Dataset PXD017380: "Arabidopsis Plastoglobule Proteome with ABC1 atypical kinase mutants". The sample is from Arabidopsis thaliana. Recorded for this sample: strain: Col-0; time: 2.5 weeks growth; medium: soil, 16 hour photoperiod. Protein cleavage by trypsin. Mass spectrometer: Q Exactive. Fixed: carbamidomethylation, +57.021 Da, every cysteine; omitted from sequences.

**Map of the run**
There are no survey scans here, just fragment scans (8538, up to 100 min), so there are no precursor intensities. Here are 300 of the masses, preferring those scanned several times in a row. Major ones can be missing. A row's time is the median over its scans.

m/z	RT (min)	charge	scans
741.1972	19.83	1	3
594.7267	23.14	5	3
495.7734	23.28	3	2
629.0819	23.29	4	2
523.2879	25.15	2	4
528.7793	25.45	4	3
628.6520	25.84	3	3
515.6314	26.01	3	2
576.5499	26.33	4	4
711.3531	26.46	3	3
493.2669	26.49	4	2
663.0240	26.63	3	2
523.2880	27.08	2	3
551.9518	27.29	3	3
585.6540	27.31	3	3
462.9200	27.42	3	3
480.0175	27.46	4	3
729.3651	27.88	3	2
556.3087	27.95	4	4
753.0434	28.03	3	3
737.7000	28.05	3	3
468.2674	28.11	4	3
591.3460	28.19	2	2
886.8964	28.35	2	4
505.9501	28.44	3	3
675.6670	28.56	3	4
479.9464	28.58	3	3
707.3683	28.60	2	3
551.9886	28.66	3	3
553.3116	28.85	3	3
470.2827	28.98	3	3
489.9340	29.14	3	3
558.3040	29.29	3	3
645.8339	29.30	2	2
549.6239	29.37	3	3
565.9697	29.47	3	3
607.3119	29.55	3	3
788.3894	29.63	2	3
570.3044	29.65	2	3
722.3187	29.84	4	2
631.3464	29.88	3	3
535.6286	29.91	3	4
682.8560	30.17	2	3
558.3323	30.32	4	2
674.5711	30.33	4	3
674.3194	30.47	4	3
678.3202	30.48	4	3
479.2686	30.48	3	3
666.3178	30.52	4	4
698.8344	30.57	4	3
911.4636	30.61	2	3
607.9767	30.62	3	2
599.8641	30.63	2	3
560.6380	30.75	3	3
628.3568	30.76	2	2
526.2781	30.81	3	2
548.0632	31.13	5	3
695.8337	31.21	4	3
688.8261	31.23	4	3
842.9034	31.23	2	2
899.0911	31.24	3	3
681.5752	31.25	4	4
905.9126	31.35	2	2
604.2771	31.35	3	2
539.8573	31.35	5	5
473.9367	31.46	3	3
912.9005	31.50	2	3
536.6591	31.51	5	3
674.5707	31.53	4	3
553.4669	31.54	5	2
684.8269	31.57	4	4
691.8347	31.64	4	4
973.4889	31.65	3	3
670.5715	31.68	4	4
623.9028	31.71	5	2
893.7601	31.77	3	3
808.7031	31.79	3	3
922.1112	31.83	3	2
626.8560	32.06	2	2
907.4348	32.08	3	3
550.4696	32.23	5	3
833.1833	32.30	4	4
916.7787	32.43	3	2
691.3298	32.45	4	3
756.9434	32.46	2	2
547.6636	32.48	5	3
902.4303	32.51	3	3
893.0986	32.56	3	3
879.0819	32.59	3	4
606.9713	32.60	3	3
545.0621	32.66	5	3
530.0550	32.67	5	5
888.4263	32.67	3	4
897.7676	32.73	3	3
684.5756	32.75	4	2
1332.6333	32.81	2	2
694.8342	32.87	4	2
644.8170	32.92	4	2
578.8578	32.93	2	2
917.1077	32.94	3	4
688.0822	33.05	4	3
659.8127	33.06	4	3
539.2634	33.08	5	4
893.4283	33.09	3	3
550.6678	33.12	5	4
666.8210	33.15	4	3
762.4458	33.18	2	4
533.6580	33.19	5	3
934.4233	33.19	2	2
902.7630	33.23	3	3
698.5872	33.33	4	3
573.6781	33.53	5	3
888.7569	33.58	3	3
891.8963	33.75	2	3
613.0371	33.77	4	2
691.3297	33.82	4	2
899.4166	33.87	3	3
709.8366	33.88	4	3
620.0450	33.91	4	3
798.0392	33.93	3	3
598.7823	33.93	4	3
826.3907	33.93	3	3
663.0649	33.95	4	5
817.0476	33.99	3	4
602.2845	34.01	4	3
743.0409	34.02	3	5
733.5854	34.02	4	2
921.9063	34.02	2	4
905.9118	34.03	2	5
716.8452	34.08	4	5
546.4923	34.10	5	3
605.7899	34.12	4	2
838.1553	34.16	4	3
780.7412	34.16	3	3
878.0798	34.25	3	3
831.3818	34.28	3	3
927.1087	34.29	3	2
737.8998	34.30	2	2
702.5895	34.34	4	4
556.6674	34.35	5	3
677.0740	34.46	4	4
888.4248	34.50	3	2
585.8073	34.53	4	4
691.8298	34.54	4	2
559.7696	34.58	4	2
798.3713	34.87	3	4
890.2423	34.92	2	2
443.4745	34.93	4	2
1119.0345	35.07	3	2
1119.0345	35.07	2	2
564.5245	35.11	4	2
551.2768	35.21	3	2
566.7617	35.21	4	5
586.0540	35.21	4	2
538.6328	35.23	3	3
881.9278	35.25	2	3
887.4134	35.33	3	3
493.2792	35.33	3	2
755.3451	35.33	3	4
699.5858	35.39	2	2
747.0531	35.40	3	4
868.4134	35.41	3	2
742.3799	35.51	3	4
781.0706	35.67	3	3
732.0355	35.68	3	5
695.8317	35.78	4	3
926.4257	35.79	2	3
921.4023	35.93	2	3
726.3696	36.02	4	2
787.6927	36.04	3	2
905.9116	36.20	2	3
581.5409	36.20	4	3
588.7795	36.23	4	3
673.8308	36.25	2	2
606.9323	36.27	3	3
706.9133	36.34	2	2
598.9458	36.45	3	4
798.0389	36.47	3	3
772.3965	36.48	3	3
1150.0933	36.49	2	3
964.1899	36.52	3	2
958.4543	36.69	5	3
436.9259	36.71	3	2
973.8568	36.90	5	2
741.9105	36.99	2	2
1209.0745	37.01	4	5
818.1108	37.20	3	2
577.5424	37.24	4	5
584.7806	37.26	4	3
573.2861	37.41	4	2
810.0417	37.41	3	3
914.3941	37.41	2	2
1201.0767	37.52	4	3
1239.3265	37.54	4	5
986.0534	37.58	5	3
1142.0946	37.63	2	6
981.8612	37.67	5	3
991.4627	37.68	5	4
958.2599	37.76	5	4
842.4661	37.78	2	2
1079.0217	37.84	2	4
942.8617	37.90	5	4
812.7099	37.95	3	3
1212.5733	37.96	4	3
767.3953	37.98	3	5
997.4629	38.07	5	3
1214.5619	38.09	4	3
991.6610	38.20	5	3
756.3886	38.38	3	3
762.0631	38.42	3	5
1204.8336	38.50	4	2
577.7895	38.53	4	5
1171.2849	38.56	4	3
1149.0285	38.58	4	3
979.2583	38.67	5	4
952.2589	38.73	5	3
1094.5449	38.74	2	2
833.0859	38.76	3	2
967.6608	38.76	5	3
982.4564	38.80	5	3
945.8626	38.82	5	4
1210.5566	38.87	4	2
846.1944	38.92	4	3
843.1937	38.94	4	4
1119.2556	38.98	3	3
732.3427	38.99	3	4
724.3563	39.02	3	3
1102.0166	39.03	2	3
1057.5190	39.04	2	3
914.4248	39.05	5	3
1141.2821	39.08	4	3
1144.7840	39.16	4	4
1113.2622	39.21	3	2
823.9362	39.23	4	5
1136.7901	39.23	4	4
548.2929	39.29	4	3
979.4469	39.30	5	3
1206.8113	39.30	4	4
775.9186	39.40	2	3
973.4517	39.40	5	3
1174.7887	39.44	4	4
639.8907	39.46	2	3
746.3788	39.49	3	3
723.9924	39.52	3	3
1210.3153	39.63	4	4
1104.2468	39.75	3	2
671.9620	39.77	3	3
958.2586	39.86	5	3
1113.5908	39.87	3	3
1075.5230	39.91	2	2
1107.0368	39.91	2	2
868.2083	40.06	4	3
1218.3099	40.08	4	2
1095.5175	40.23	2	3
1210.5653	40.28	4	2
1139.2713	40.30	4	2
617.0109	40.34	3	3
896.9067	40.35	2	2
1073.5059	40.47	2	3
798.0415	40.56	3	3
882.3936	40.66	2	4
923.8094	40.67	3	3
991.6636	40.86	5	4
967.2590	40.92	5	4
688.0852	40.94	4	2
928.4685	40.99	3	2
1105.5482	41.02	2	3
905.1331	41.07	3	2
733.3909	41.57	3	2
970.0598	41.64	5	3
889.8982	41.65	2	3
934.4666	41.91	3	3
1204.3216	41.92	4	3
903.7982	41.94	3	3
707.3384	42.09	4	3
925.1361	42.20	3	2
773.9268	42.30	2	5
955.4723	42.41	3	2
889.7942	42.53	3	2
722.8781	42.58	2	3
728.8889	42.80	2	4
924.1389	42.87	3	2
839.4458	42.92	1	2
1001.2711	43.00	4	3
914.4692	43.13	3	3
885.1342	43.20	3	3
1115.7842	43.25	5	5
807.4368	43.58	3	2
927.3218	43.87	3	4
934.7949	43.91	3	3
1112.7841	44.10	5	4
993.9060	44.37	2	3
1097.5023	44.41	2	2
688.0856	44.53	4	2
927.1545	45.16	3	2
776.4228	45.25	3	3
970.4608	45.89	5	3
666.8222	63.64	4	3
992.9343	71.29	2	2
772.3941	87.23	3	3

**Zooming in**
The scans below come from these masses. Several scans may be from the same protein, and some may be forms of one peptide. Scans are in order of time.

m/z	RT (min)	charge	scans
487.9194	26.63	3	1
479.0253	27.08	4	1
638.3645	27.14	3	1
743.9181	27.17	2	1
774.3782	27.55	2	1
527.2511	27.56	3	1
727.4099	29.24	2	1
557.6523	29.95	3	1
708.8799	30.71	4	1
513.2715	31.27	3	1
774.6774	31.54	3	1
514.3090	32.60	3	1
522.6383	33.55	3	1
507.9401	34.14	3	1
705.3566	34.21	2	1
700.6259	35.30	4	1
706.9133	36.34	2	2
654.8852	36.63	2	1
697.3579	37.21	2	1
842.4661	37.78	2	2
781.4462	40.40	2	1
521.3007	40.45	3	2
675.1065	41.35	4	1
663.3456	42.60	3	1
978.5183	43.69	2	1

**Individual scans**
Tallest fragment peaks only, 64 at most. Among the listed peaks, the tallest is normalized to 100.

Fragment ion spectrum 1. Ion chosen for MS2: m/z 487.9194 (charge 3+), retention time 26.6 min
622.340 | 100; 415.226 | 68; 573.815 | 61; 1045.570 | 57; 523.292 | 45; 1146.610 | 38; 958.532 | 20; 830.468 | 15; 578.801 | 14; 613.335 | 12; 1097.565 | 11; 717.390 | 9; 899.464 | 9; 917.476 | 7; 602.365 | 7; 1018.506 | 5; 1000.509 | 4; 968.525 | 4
Fragment assignments: {"415.226": "y(12) 3+", "523.292": "y(10) 2+", "573.815": "y(11) 2+", "602.365": "y(5)", "613.335": "y(12)-H2O 2+", "622.340": "y(12) 2+", "717.390": "y(6)", "830.468": "y(7)", "958.532": "y(9)", "1045.570": "y(10)", "1146.610": "y(11)"}
Peptide: SMPTSGALDRVAEK
Match confidence: 99%
Alternative assignments: n/a
From: Phosphoglucomutase, chloroplastic (PGMP, Q9SCY0)

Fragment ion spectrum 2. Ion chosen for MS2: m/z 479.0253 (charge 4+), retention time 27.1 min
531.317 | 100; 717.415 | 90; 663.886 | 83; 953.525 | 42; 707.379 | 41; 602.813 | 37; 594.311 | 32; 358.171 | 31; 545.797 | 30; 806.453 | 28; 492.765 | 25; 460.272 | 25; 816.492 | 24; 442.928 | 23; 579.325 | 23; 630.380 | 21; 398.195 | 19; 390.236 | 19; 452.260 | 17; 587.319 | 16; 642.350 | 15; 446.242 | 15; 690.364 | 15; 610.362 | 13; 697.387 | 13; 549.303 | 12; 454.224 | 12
Fragment assignments: {"358.171": "b(3)", "442.928": "y(13) 3+", "460.272": "y(4)", "492.765": "b(9) 2+", "531.317": "y(5)", "549.303": "b(10) 2+", "587.319": "b(5)", "610.362": "int. PGDKLV", "630.380": "y(6)", "642.350": "b(12) 2+", "663.886": "y(13) 2+", "717.415": "y(7)", "816.492": "y(8)"}
Peptide: NKDTKPGDKLVSVADVVK
Match confidence: 90%
Alternative assignments: n/a
From: Phosphoglucomutase, chloroplastic (PGMP, Q9SCY0)

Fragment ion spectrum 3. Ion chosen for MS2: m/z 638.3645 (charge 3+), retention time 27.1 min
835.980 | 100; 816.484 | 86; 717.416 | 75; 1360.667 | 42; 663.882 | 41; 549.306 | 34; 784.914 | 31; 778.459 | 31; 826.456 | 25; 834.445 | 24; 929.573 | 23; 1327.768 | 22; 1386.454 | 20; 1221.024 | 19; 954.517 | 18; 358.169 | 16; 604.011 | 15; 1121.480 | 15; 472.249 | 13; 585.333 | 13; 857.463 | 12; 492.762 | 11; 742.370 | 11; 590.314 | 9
The same neutral mass as scan 2, in a different charge state and at about the same time. Recurring here: scan 2's b(3), b(9) 2+, b(10) 2+, y(7), y(8) and y(13) 2+.
Fragment assignments: {"358.169": "b(3)", "492.762": "b(9) 2+", "549.306": "b(10) 2+", "590.314": "b(11)-NH3 2+", "663.882": "y(13) 2+", "717.416": "y(7)", "778.459": "y(15) 2+", "784.914": "b(15) 2+", "816.484": "y(8)", "834.445": "b(16) 2+", "835.980": "y(16) 2+", "929.573": "y(9)"}
Peptide: NKDTKPGDKLVSVADVVK
Match confidence: 90%
Alternative assignments: n/a
From: Phosphoglucomutase, chloroplastic (PGMP, Q9SCY0)

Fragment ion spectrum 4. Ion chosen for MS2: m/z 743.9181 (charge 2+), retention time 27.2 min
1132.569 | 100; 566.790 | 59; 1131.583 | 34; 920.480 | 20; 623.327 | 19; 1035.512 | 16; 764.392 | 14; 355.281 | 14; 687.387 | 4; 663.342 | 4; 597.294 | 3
Fragment assignments: {"566.790": "y(11) 2+", "623.327": "y(12) 2+", "663.342": "y(6)", "764.392": "y(7)", "920.480": "y(9)", "1035.512": "y(10)", "1132.569": "y(11)"}
Peptide: LKLPN[+0.9840]GVTTSAQTR
Match confidence: 90%
Alternative assignments: n/a
From: Ferredoxin--nitrite reductase, chloroplastic (NIR1, Q39161)

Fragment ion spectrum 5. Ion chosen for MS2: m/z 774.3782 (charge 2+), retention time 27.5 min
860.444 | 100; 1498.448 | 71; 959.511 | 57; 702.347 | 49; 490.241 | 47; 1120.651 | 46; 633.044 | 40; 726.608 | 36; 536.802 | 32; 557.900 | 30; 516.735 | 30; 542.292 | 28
Fragment assignments: {"490.241": "y(3)", "536.802": "y(8) 2+", "702.347": "y(11) 2+", "860.444": "y(6)", "959.511": "y(7)"}
Peptide: GSSEDLVNKQWER
Match confidence: 90%
Alternative assignments: n/a
From: Ferredoxin--nitrite reductase, chloroplastic (NIR1, Q39161)

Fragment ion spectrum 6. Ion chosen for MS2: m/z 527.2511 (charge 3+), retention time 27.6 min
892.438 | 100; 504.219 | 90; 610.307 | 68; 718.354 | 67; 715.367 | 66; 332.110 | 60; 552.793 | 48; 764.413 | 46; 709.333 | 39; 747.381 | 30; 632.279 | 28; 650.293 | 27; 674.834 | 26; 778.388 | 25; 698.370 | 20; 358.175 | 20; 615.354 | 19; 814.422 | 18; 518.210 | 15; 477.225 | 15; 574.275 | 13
Against scan 5, this peptide measures about 31.99 Da heavier. Shifted by that mass, divided by the ion's charge: that scan's y(6) to 892.438, y(8) 2+ to 552.793, y(11) 2+ to 718.354.
Fragment assignments: {"332.110": "int. SED", "504.219": "y(3)-H2O", "552.793": "y(8) 2+", "610.307": "y(9) 2+", "632.279": "y(4)-H2O", "650.293": "y(4)", "674.834": "y(10) 2+", "709.333": "y(11)-H2O 2+", "718.354": "y(11) 2+", "778.388": "y(5)", "892.438": "y(6)"}
Peptide: GSSEDLVNKQW[+31.9898]ER
Match confidence: 85%
Alternative assignments: n/a
From: Ferredoxin--nitrite reductase, chloroplastic (NIR1, Q39161)

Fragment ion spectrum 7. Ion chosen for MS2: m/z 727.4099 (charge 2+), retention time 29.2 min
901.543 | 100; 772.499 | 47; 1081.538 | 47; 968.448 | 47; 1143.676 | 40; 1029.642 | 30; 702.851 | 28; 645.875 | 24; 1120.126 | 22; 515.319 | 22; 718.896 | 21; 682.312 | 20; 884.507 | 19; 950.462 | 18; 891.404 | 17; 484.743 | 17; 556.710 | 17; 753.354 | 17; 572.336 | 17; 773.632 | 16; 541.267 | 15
Fragment assignments: {"515.319": "y(9) 2+", "541.267": "b(9) 2+", "572.336": "y(10) 2+", "645.875": "y(11) 2+", "682.312": "b(5)", "718.896": "parent-NH3 2+", "753.354": "b(6)", "772.499": "y(7)", "884.507": "y(8)-NH3", "901.543": "y(8)", "968.448": "b(8)", "1029.642": "y(9)", "1081.538": "b(9)", "1143.676": "y(10)"}
Peptide: YFNKEASQIIIK
Match confidence: 99%
Alternative assignments: n/a
From: Phosphoglucomutase, chloroplastic (PGMP, Q9SCY0)

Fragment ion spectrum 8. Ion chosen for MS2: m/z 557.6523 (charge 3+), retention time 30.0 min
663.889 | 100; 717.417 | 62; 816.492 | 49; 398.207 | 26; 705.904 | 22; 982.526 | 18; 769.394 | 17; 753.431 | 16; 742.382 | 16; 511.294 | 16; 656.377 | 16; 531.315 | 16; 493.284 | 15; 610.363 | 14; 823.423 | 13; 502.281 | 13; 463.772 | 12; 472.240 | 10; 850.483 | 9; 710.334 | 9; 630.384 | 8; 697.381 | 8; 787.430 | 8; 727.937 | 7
Compared with scan 3, the neutral mass is about 242.14 Da lighter. The peaks in common include scan 3's y(7), y(8) and y(13) 2+.
Fragment assignments: {"398.207": "int. KPGD", "511.294": "int. PGDKL", "531.315": "y(5)", "610.363": "int. PGDKLV", "630.384": "y(6)", "663.889": "y(13) 2+", "717.417": "y(7)", "727.937": "y(14) 2+", "742.382": "b(7)", "816.492": "y(8)"}
Peptide: DTKPGDKLVSVADVVK
Match confidence: 90%
Alternative assignments: n/a
From: Phosphoglucomutase, chloroplastic (PGMP, Q9SCY0)
Likely co-fragmented peptide: KTTESYLPPPVEGVR (3+, m/z 558.30): y(6) 656.377, y(7) 753.431, b(7) 823.423, y(8) 850.483

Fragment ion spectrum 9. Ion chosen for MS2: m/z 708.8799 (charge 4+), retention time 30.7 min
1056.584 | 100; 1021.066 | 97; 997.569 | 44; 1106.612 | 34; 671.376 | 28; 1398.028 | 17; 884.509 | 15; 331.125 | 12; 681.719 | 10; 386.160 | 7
Fragment assignments: {"331.125": "b(4)-H2O", "671.376": "y(6)", "884.509": "y(16) 2+", "997.569": "y(9)", "1021.066": "y(19) 2+", "1056.584": "y(20) 2+"}
Peptide: SSSSSSVVAGTDSIEIKSLPTKPIEGQK
Match confidence: 60%
Alternative assignments: n/a
From: Phosphoglucomutase, chloroplastic (PGMP, Q9SCY0), if the peptide is right

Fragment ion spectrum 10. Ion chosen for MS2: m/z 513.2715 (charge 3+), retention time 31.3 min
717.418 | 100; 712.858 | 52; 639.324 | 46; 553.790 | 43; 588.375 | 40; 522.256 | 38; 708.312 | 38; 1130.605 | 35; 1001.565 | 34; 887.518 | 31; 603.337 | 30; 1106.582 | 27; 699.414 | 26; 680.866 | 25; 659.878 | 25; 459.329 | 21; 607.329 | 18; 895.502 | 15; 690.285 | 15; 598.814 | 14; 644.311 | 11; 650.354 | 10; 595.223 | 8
Fragment assignments: {"459.329": "y(4)", "588.375": "y(5)", "607.329": "y(11)-CH4SO 2+", "639.324": "y(11) 2+", "690.285": "b(6)-H2O", "712.858": "y(12) 2+", "717.418": "y(6)", "887.518": "y(8)", "1001.565": "y(9)", "1130.605": "y(10)"}
Peptide: LFM[+15.9949]ENGIEELAKK
Match confidence: 99%
Alternative assignments: n/a
From: Ferredoxin--nitrite reductase, chloroplastic (NIR1, Q39161)

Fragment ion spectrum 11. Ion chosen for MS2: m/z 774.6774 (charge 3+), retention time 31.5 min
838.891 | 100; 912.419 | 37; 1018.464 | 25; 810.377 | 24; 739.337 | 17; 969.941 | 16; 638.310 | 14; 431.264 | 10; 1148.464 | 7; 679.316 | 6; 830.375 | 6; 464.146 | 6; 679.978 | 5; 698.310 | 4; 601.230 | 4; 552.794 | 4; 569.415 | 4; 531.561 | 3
Fragment assignments: {"431.264": "y(4)", "638.310": "y(12) 2+", "679.316": "y(20) 3+", "739.337": "y(14) 2+", "810.377": "y(16) 2+", "830.375": "y(17)-NH3 2+", "838.891": "y(17) 2+", "912.419": "y(18) 2+", "969.941": "y(19) 2+", "1018.464": "y(20) 2+"}
Peptide: DNGPDFGAASDGDGDRNMVLGNK
Match confidence: 90%
Alternative assignments: n/a
From: Phosphoglucomutase, chloroplastic (PGMP, Q9SCY0)

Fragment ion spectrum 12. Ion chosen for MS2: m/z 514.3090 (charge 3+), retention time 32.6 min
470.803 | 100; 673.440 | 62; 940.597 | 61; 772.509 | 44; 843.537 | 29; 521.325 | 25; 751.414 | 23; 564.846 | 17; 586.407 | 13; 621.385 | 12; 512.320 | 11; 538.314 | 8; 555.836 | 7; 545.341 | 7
Fragment assignments: {"470.803": "y(9) 2+", "512.320": "y(10)-H2O 2+", "521.325": "y(10) 2+", "555.836": "y(11)-H2O 2+", "564.846": "y(11) 2+", "586.407": "y(5)", "621.385": "y(12) 2+", "673.440": "y(6)", "772.509": "y(7)", "843.537": "y(8)", "940.597": "y(9)"}
Peptide: EGILSTPAVSAVIRK
Match confidence: 99%
Alternative assignments: n/a
From: Phosphoglucomutase, chloroplastic (PGMP, Q9SCY0)

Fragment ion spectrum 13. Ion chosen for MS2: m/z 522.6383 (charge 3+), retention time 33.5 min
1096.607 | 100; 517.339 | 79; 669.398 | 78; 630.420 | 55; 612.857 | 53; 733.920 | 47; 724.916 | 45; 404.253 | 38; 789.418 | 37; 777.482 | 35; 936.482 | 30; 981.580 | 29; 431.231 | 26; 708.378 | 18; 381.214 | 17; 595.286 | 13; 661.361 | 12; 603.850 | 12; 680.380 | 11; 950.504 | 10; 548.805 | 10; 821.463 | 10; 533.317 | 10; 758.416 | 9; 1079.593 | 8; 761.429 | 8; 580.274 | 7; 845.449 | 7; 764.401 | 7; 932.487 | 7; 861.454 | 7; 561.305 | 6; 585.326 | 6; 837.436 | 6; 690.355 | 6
Fragment assignments: {"404.253": "y(3)", "517.339": "y(4)", "548.805": "y(9) 2+", "585.326": "b(5)", "603.850": "y(10)-H2O 2+", "612.857": "y(10) 2+", "630.420": "y(5)", "669.398": "y(11) 2+", "724.916": "y(12)-H2O 2+", "733.920": "y(12) 2+", "777.482": "y(6)", "789.418": "b(7)", "936.482": "b(8)", "981.580": "y(8)", "1079.593": "y(9)-NH3", "1096.607": "y(9)"}
Peptide: VELKDGFFILKEK
Match confidence: 99%
Alternative assignments: n/a
From: Ferredoxin--nitrite reductase, chloroplastic (NIR1, Q39161)

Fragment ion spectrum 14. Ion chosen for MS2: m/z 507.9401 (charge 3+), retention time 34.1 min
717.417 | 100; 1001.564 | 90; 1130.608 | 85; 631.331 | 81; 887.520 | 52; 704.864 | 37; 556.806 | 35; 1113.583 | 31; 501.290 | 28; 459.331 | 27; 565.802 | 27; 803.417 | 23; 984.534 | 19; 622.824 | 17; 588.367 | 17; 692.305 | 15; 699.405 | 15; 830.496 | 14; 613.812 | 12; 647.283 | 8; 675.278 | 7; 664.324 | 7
Against scan 10, this peptide measures about 15.99 Da lighter. The peaks in common include that scan's y(4), y(5), y(6), y(8), y(9) and y(10). Moved by the same mass, divided by the ion's charge: that scan's y(11) 2+ to 631.331, y(12) 2+ to 704.864.
Fragment assignments: {"459.331": "y(4)", "501.290": "y(9) 2+", "556.806": "y(10)-H2O 2+", "565.802": "y(10) 2+", "588.367": "y(5)", "622.824": "y(11)-NH3 2+", "631.331": "y(11) 2+", "675.278": "b(6)-NH3", "692.305": "b(6)", "699.405": "y(6)-H2O", "704.864": "y(12) 2+", "717.417": "y(6)", "830.496": "y(7)", "887.520": "y(8)", "984.534": "y(9)-NH3", "1001.564": "y(9)", "1113.583": "y(10)-NH3", "1130.608": "y(10)"}
Peptide: LFMENGIEELAKK
Match confidence: 99%
Alternative assignments: n/a
From: Ferredoxin--nitrite reductase, chloroplastic (NIR1, Q39161)

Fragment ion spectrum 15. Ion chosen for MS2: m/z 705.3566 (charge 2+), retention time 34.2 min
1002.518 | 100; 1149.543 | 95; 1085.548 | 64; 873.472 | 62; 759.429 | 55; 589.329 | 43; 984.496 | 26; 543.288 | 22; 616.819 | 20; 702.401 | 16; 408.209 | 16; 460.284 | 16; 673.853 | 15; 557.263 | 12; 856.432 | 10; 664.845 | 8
Compared with scan 10, this peptide measures about 128.09 Da lighter. Moved by the same mass: that scan's y(5) to 460.284 (y(4) here), y(6) to 589.329 (y(5) here), y(8) to 759.429 (y(7) here), y(9) to 873.472 (y(8) here), y(10) to 1002.518 (y(9) here).
Fragment assignments: {"460.284": "y(4)", "589.329": "y(5)", "702.401": "y(6)", "759.429": "y(7)", "856.432": "y(8)-NH3", "873.472": "y(8)", "984.496": "y(9)-H2O", "1002.518": "y(9)", "1085.548": "y(10)-CH4SO", "1149.543": "y(10)"}
Peptide: LFM[+15.9949]ENGIEELAK
Match confidence: 99%
Alternative assignments: n/a
From: Ferredoxin--nitrite reductase, chloroplastic (NIR1, Q39161)

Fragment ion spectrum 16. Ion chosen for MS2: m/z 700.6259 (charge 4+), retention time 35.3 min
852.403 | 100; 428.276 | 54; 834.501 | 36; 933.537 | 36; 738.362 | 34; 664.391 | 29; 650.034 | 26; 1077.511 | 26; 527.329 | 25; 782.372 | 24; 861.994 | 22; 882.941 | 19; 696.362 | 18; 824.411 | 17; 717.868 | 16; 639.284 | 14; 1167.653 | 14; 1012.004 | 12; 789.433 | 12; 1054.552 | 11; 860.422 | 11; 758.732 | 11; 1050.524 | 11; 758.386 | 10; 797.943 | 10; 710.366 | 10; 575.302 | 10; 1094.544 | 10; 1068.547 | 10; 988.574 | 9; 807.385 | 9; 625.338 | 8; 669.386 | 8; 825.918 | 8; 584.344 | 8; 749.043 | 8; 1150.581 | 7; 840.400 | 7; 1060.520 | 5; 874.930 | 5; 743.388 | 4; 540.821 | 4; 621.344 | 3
Fragment assignments: {"527.329": "y(5)", "540.821": "y(10) 2+", "584.344": "y(11) 2+", "639.284": "b(5)", "650.034": "y(18) 3+", "664.391": "y(6)", "669.386": "y(13) 2+", "696.362": "parent-NH3 4+", "710.366": "a(6)", "738.362": "b(6)", "758.386": "b(20) 3+", "789.433": "y(15)-NH3 2+", "797.943": "y(15) 2+", "824.411": "a(7)", "834.501": "y(8)", "852.403": "b(7)", "860.422": "b(15) 2+", "861.994": "y(16) 2+", "1012.004": "b(18) 2+", "1068.547": "b(19) 2+", "1077.511": "b(9)", "1167.653": "y(11)"}
Peptide: RDYFGVNPQKQEGLSFVGLHVPVGR
Match confidence: 99%
Alternative assignments: n/a
From: Ferredoxin--nitrite reductase, chloroplastic (NIR1, Q39161)

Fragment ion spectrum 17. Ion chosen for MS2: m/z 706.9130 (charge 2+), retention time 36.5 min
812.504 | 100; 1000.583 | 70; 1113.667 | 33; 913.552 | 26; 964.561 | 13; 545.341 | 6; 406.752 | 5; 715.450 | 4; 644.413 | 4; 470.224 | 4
Against scan 12, this peptide measures about 128.09 Da lighter. Shifted by that mass, divided by the ion's charge: scan 12's y(6) to 545.341 (y(5) here), y(7) to 644.413 (y(6) here), y(8) to 715.450 (y(7) here), y(9) to 812.504 (y(8) here), y(9) 2+ to 406.752 (y(8) 2+ here).
Fragment assignments: {"406.752": "y(8) 2+", "545.341": "y(5)", "644.413": "y(6)", "715.450": "y(7)", "812.504": "y(8)", "913.552": "y(9)", "1000.583": "y(10)", "1113.667": "y(11)"}
Peptide: EGILSTPAVSAVIR
Match confidence: 99%
Alternative assignments: n/a
From: Phosphoglucomutase, chloroplastic (PGMP, Q9SCY0)

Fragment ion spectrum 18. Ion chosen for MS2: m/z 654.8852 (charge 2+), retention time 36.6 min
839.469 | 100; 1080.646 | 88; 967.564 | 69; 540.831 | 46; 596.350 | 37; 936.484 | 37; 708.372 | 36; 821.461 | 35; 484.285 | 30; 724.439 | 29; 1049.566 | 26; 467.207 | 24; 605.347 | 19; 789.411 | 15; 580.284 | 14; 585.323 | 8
Compared with scan 13, the neutral mass is about 257.14 Da lighter. Recurring here: scan 13's b(5), b(7) and b(8). Shifted by that mass, divided by the ion's charge: that scan's y(8) to 724.439 (y(6) here), y(9) to 839.469 (y(7) here), y(10) 2+ to 484.285 (y(8) 2+ here), y(11) 2+ to 540.831 (y(9) 2+ here), y(12) 2+ to 605.347 (y(10) 2+ here).
Fragment assignments: {"484.285": "y(8) 2+", "540.831": "y(9) 2+", "585.323": "b(5)", "605.347": "y(10) 2+", "724.439": "y(6)", "789.411": "b(7)", "821.461": "y(7)-H2O", "839.469": "y(7)", "936.484": "b(8)", "967.564": "y(8)", "1049.566": "b(9)", "1080.646": "y(9)"}
Peptide: VELKDGFFILK
Match confidence: 99%
Alternative assignments: n/a
From: Ferredoxin--nitrite reductase, chloroplastic (NIR1, Q39161)

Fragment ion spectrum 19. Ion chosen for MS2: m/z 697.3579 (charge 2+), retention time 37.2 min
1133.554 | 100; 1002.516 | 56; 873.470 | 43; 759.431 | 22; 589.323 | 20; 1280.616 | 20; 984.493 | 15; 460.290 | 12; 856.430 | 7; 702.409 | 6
Against scan 15, the neutral mass is about 16.00 Da lighter. The peaks in common include that scan's y(5), y(6), y(7), y(8) and y(9). Moved by the same mass: scan 15's y(10) to 1133.554.
Fragment assignments: {"589.323": "y(5)", "702.409": "y(6)", "759.431": "y(7)", "856.430": "y(8)-NH3", "873.470": "y(8)", "984.493": "y(9)-H2O", "1002.516": "y(9)", "1133.554": "y(10)", "1280.616": "y(11)"}
Peptide: LFMENGIEELAK
Match confidence: 99%
Alternative assignments: n/a
From: Ferredoxin--nitrite reductase, chloroplastic (NIR1, Q39161)

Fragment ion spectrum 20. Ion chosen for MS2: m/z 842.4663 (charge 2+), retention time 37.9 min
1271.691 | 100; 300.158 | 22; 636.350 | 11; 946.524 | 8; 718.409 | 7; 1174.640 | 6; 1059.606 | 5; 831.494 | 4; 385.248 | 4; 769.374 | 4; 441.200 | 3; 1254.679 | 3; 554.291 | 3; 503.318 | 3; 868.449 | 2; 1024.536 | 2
Fragment assignments: {"300.158": "b(3)", "441.200": "int. PDID", "503.318": "y(5)", "636.350": "y(12) 2+", "718.409": "y(7)", "831.494": "y(8)", "946.524": "y(9)", "1059.606": "y(10)", "1174.640": "y(11)", "1254.679": "y(12)-NH3", "1271.691": "y(12)"}
Peptide: VAEIPDIDLSQVGVTK
Match confidence: 99%
Alternative assignments: n/a
From: Phosphoglucomutase, chloroplastic (PGMP, Q9SCY0)

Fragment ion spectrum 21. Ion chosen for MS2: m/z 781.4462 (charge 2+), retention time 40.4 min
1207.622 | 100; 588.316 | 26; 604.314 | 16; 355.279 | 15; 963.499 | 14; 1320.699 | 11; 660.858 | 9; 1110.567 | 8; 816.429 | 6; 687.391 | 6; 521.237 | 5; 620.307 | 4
Fragment assignments: {"588.316": "y(5)", "604.314": "y(10) 2+", "620.307": "int. PFFEV", "660.858": "y(11) 2+", "687.391": "y(6)", "816.429": "y(7)", "963.499": "y(8)", "1110.567": "y(9)", "1207.622": "y(10)", "1320.699": "y(11)"}
Peptide: LKLPFFEVPTGWK
Match confidence: 99%
Alternative assignments: n/a
From: Phosphoglucomutase, chloroplastic (PGMP, Q9SCY0)

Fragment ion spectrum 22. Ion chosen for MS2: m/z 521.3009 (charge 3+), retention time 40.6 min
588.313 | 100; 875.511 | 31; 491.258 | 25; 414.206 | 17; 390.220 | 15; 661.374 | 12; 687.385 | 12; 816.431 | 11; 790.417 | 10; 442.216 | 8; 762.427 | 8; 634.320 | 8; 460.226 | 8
Same neutral mass as scan 21, at another charge and at about the same time. Shared peaks include scan 21's y(5), y(6) and y(7).
Fragment assignments: {"390.220": "y(3)", "491.258": "y(4)", "588.313": "y(5)", "687.385": "y(6)", "816.431": "y(7)", "875.511": "b(7)"}
Peptide: LKLPFFEVPTGWK
Match confidence: 90%
Alternative assignments: n/a
From: Phosphoglucomutase, chloroplastic (PGMP, Q9SCY0)

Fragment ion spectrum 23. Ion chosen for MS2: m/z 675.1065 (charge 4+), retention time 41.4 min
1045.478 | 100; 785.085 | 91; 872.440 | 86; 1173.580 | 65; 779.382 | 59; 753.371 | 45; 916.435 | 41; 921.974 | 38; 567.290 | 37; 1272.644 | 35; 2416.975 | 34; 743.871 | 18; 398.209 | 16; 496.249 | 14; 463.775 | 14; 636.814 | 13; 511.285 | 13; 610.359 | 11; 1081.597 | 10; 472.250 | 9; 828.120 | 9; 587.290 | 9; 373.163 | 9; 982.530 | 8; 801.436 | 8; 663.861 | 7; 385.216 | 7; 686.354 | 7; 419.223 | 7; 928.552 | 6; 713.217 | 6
Fragment assignments: {"419.223": "b(8)-H2O 2+", "496.249": "y(4)", "567.290": "y(5)", "587.290": "y(9) 2+", "610.359": "int. PGDKLV", "663.861": "b(13) 2+", "686.354": "y(11) 2+", "743.871": "y(12) 2+", "753.371": "y(6)", "779.382": "y(13) 2+", "785.085": "y(21) 3+", "872.440": "y(15) 2+", "916.435": "y(7)", "921.974": "y(16) 2+", "1045.478": "y(8)", "1173.580": "y(9)", "1272.644": "y(10)"}
Peptide: DTKPGDKLVSVADVVKEYWATYGR
Match confidence: 99%
Alternative assignments: n/a
From: Phosphoglucomutase, chloroplastic (PGMP, Q9SCY0)

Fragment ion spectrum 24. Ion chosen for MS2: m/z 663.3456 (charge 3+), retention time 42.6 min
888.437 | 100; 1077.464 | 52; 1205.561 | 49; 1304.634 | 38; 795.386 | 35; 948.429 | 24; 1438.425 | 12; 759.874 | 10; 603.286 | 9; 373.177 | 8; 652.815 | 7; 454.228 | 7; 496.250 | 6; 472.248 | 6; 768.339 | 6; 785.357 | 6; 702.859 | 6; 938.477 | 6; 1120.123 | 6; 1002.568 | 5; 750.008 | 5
Fragment assignments: {"496.250": "y(4)", "603.286": "y(9) 2+", "652.815": "y(10) 2+", "702.859": "b(12)-NH3 2+", "759.874": "y(12) 2+", "768.339": "y(6)-NH3", "785.357": "y(6)", "795.386": "y(13) 2+", "888.437": "y(15) 2+", "948.429": "y(7)", "1077.464": "y(8)", "1205.561": "y(9)", "1304.634": "y(10)"}
Peptide: LVSVADVVKEYW[+31.9898]ATYGR
Match confidence: 85%
Alternative assignments: n/a
From: Phosphoglucomutase, chloroplastic (PGMP, Q9SCY0)

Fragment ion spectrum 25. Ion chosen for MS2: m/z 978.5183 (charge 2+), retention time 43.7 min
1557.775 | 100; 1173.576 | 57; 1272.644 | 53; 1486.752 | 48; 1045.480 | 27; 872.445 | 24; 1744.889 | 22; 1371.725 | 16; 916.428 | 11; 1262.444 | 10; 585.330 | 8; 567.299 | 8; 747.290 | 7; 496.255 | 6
Compared with scan 24, the neutral mass is about 31.99 Da lighter. Recurring here: scan 24's y(4). Shifted by that mass, divided by the ion's charge: that scan's y(7) to 916.428, y(8) to 1045.480, y(9) to 1173.576, y(10) to 1272.644, y(15) 2+ to 872.445.
Fragment assignments: {"496.255": "y(4)", "567.299": "y(5)", "585.330": "b(6)", "872.445": "y(15) 2+", "916.428": "y(7)", "1045.480": "y(8)", "1173.576": "y(9)", "1272.644": "y(10)", "1371.725": "y(11)", "1486.752": "y(12)", "1557.775": "y(13)"}
Peptide: LVSVADVVKEYWATYGR
Match confidence: 99%
Alternative assignments: n/a
From: Phosphoglucomutase, chloroplastic (PGMP, Q9SCY0)

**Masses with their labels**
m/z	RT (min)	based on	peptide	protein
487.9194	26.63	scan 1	SMPTSGALDRVAEK	PGMP
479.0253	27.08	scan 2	NKDTKPGDKLVSVADVVK	PGMP
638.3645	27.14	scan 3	NKDTKPGDKLVSVADVVK	PGMP
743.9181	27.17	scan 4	LKLPN[+0.9840]GVTTSAQTR	NIR1
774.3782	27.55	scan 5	GSSEDLVNKQWER	NIR1
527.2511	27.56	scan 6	GSSEDLVNKQW[+31.9898]ER	NIR1
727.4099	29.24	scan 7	YFNKEASQIIIK	PGMP
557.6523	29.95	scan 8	DTKPGDKLVSVADVVK	PGMP
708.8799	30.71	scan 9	SSSSSSVVAGTDSIEIKSLPTKPIEGQK (uncertain)	PGMP, if the peptide is right
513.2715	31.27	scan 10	LFM[+15.9949]ENGIEELAKK	NIR1
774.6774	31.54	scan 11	DNGPDFGAASDGDGDRNMVLGNK	PGMP
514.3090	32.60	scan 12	EGILSTPAVSAVIRK	PGMP
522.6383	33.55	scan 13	VELKDGFFILKEK	NIR1
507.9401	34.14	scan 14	LFMENGIEELAKK	NIR1
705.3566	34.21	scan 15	LFM[+15.9949]ENGIEELAK	NIR1
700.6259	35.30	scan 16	RDYFGVNPQKQEGLSFVGLHVPVGR	NIR1
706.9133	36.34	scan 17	EGILSTPAVSAVIR	PGMP
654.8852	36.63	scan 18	VELKDGFFILK	NIR1
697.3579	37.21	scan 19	LFMENGIEELAK	NIR1
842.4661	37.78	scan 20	VAEIPDIDLSQVGVTK	PGMP
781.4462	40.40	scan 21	LKLPFFEVPTGWK	PGMP
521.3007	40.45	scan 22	LKLPFFEVPTGWK	PGMP
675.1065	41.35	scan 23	DTKPGDKLVSVADVVKEYWATYGR	PGMP
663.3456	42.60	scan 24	LVSVADVVKEYW[+31.9898]ATYGR	PGMP
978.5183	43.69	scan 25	LVSVADVVKEYWATYGR	PGMP

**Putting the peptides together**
- Scans 1, 2, 3, 7, 8, 11, 12, 17, 20, 21, 22, 23, 24 and 25: 11 peptides of Phosphoglucomutase, chloroplastic (PGMP, Q9SCY0). These scans cover residues 129-140, 155-169, 223-238, 336-358, 391-417 and 463-488 of its 623 residues. Scan 9 may belong here too.
- Scans 4, 5, 6, 10, 13, 14, 15, 16, 18 and 19: 7 peptides of Ferredoxin--nitrite reductase, chloroplastic (NIR1, Q39161). These scans cover residues 50-62, 82-94, 133-146 and 361-398 of its 586 residues.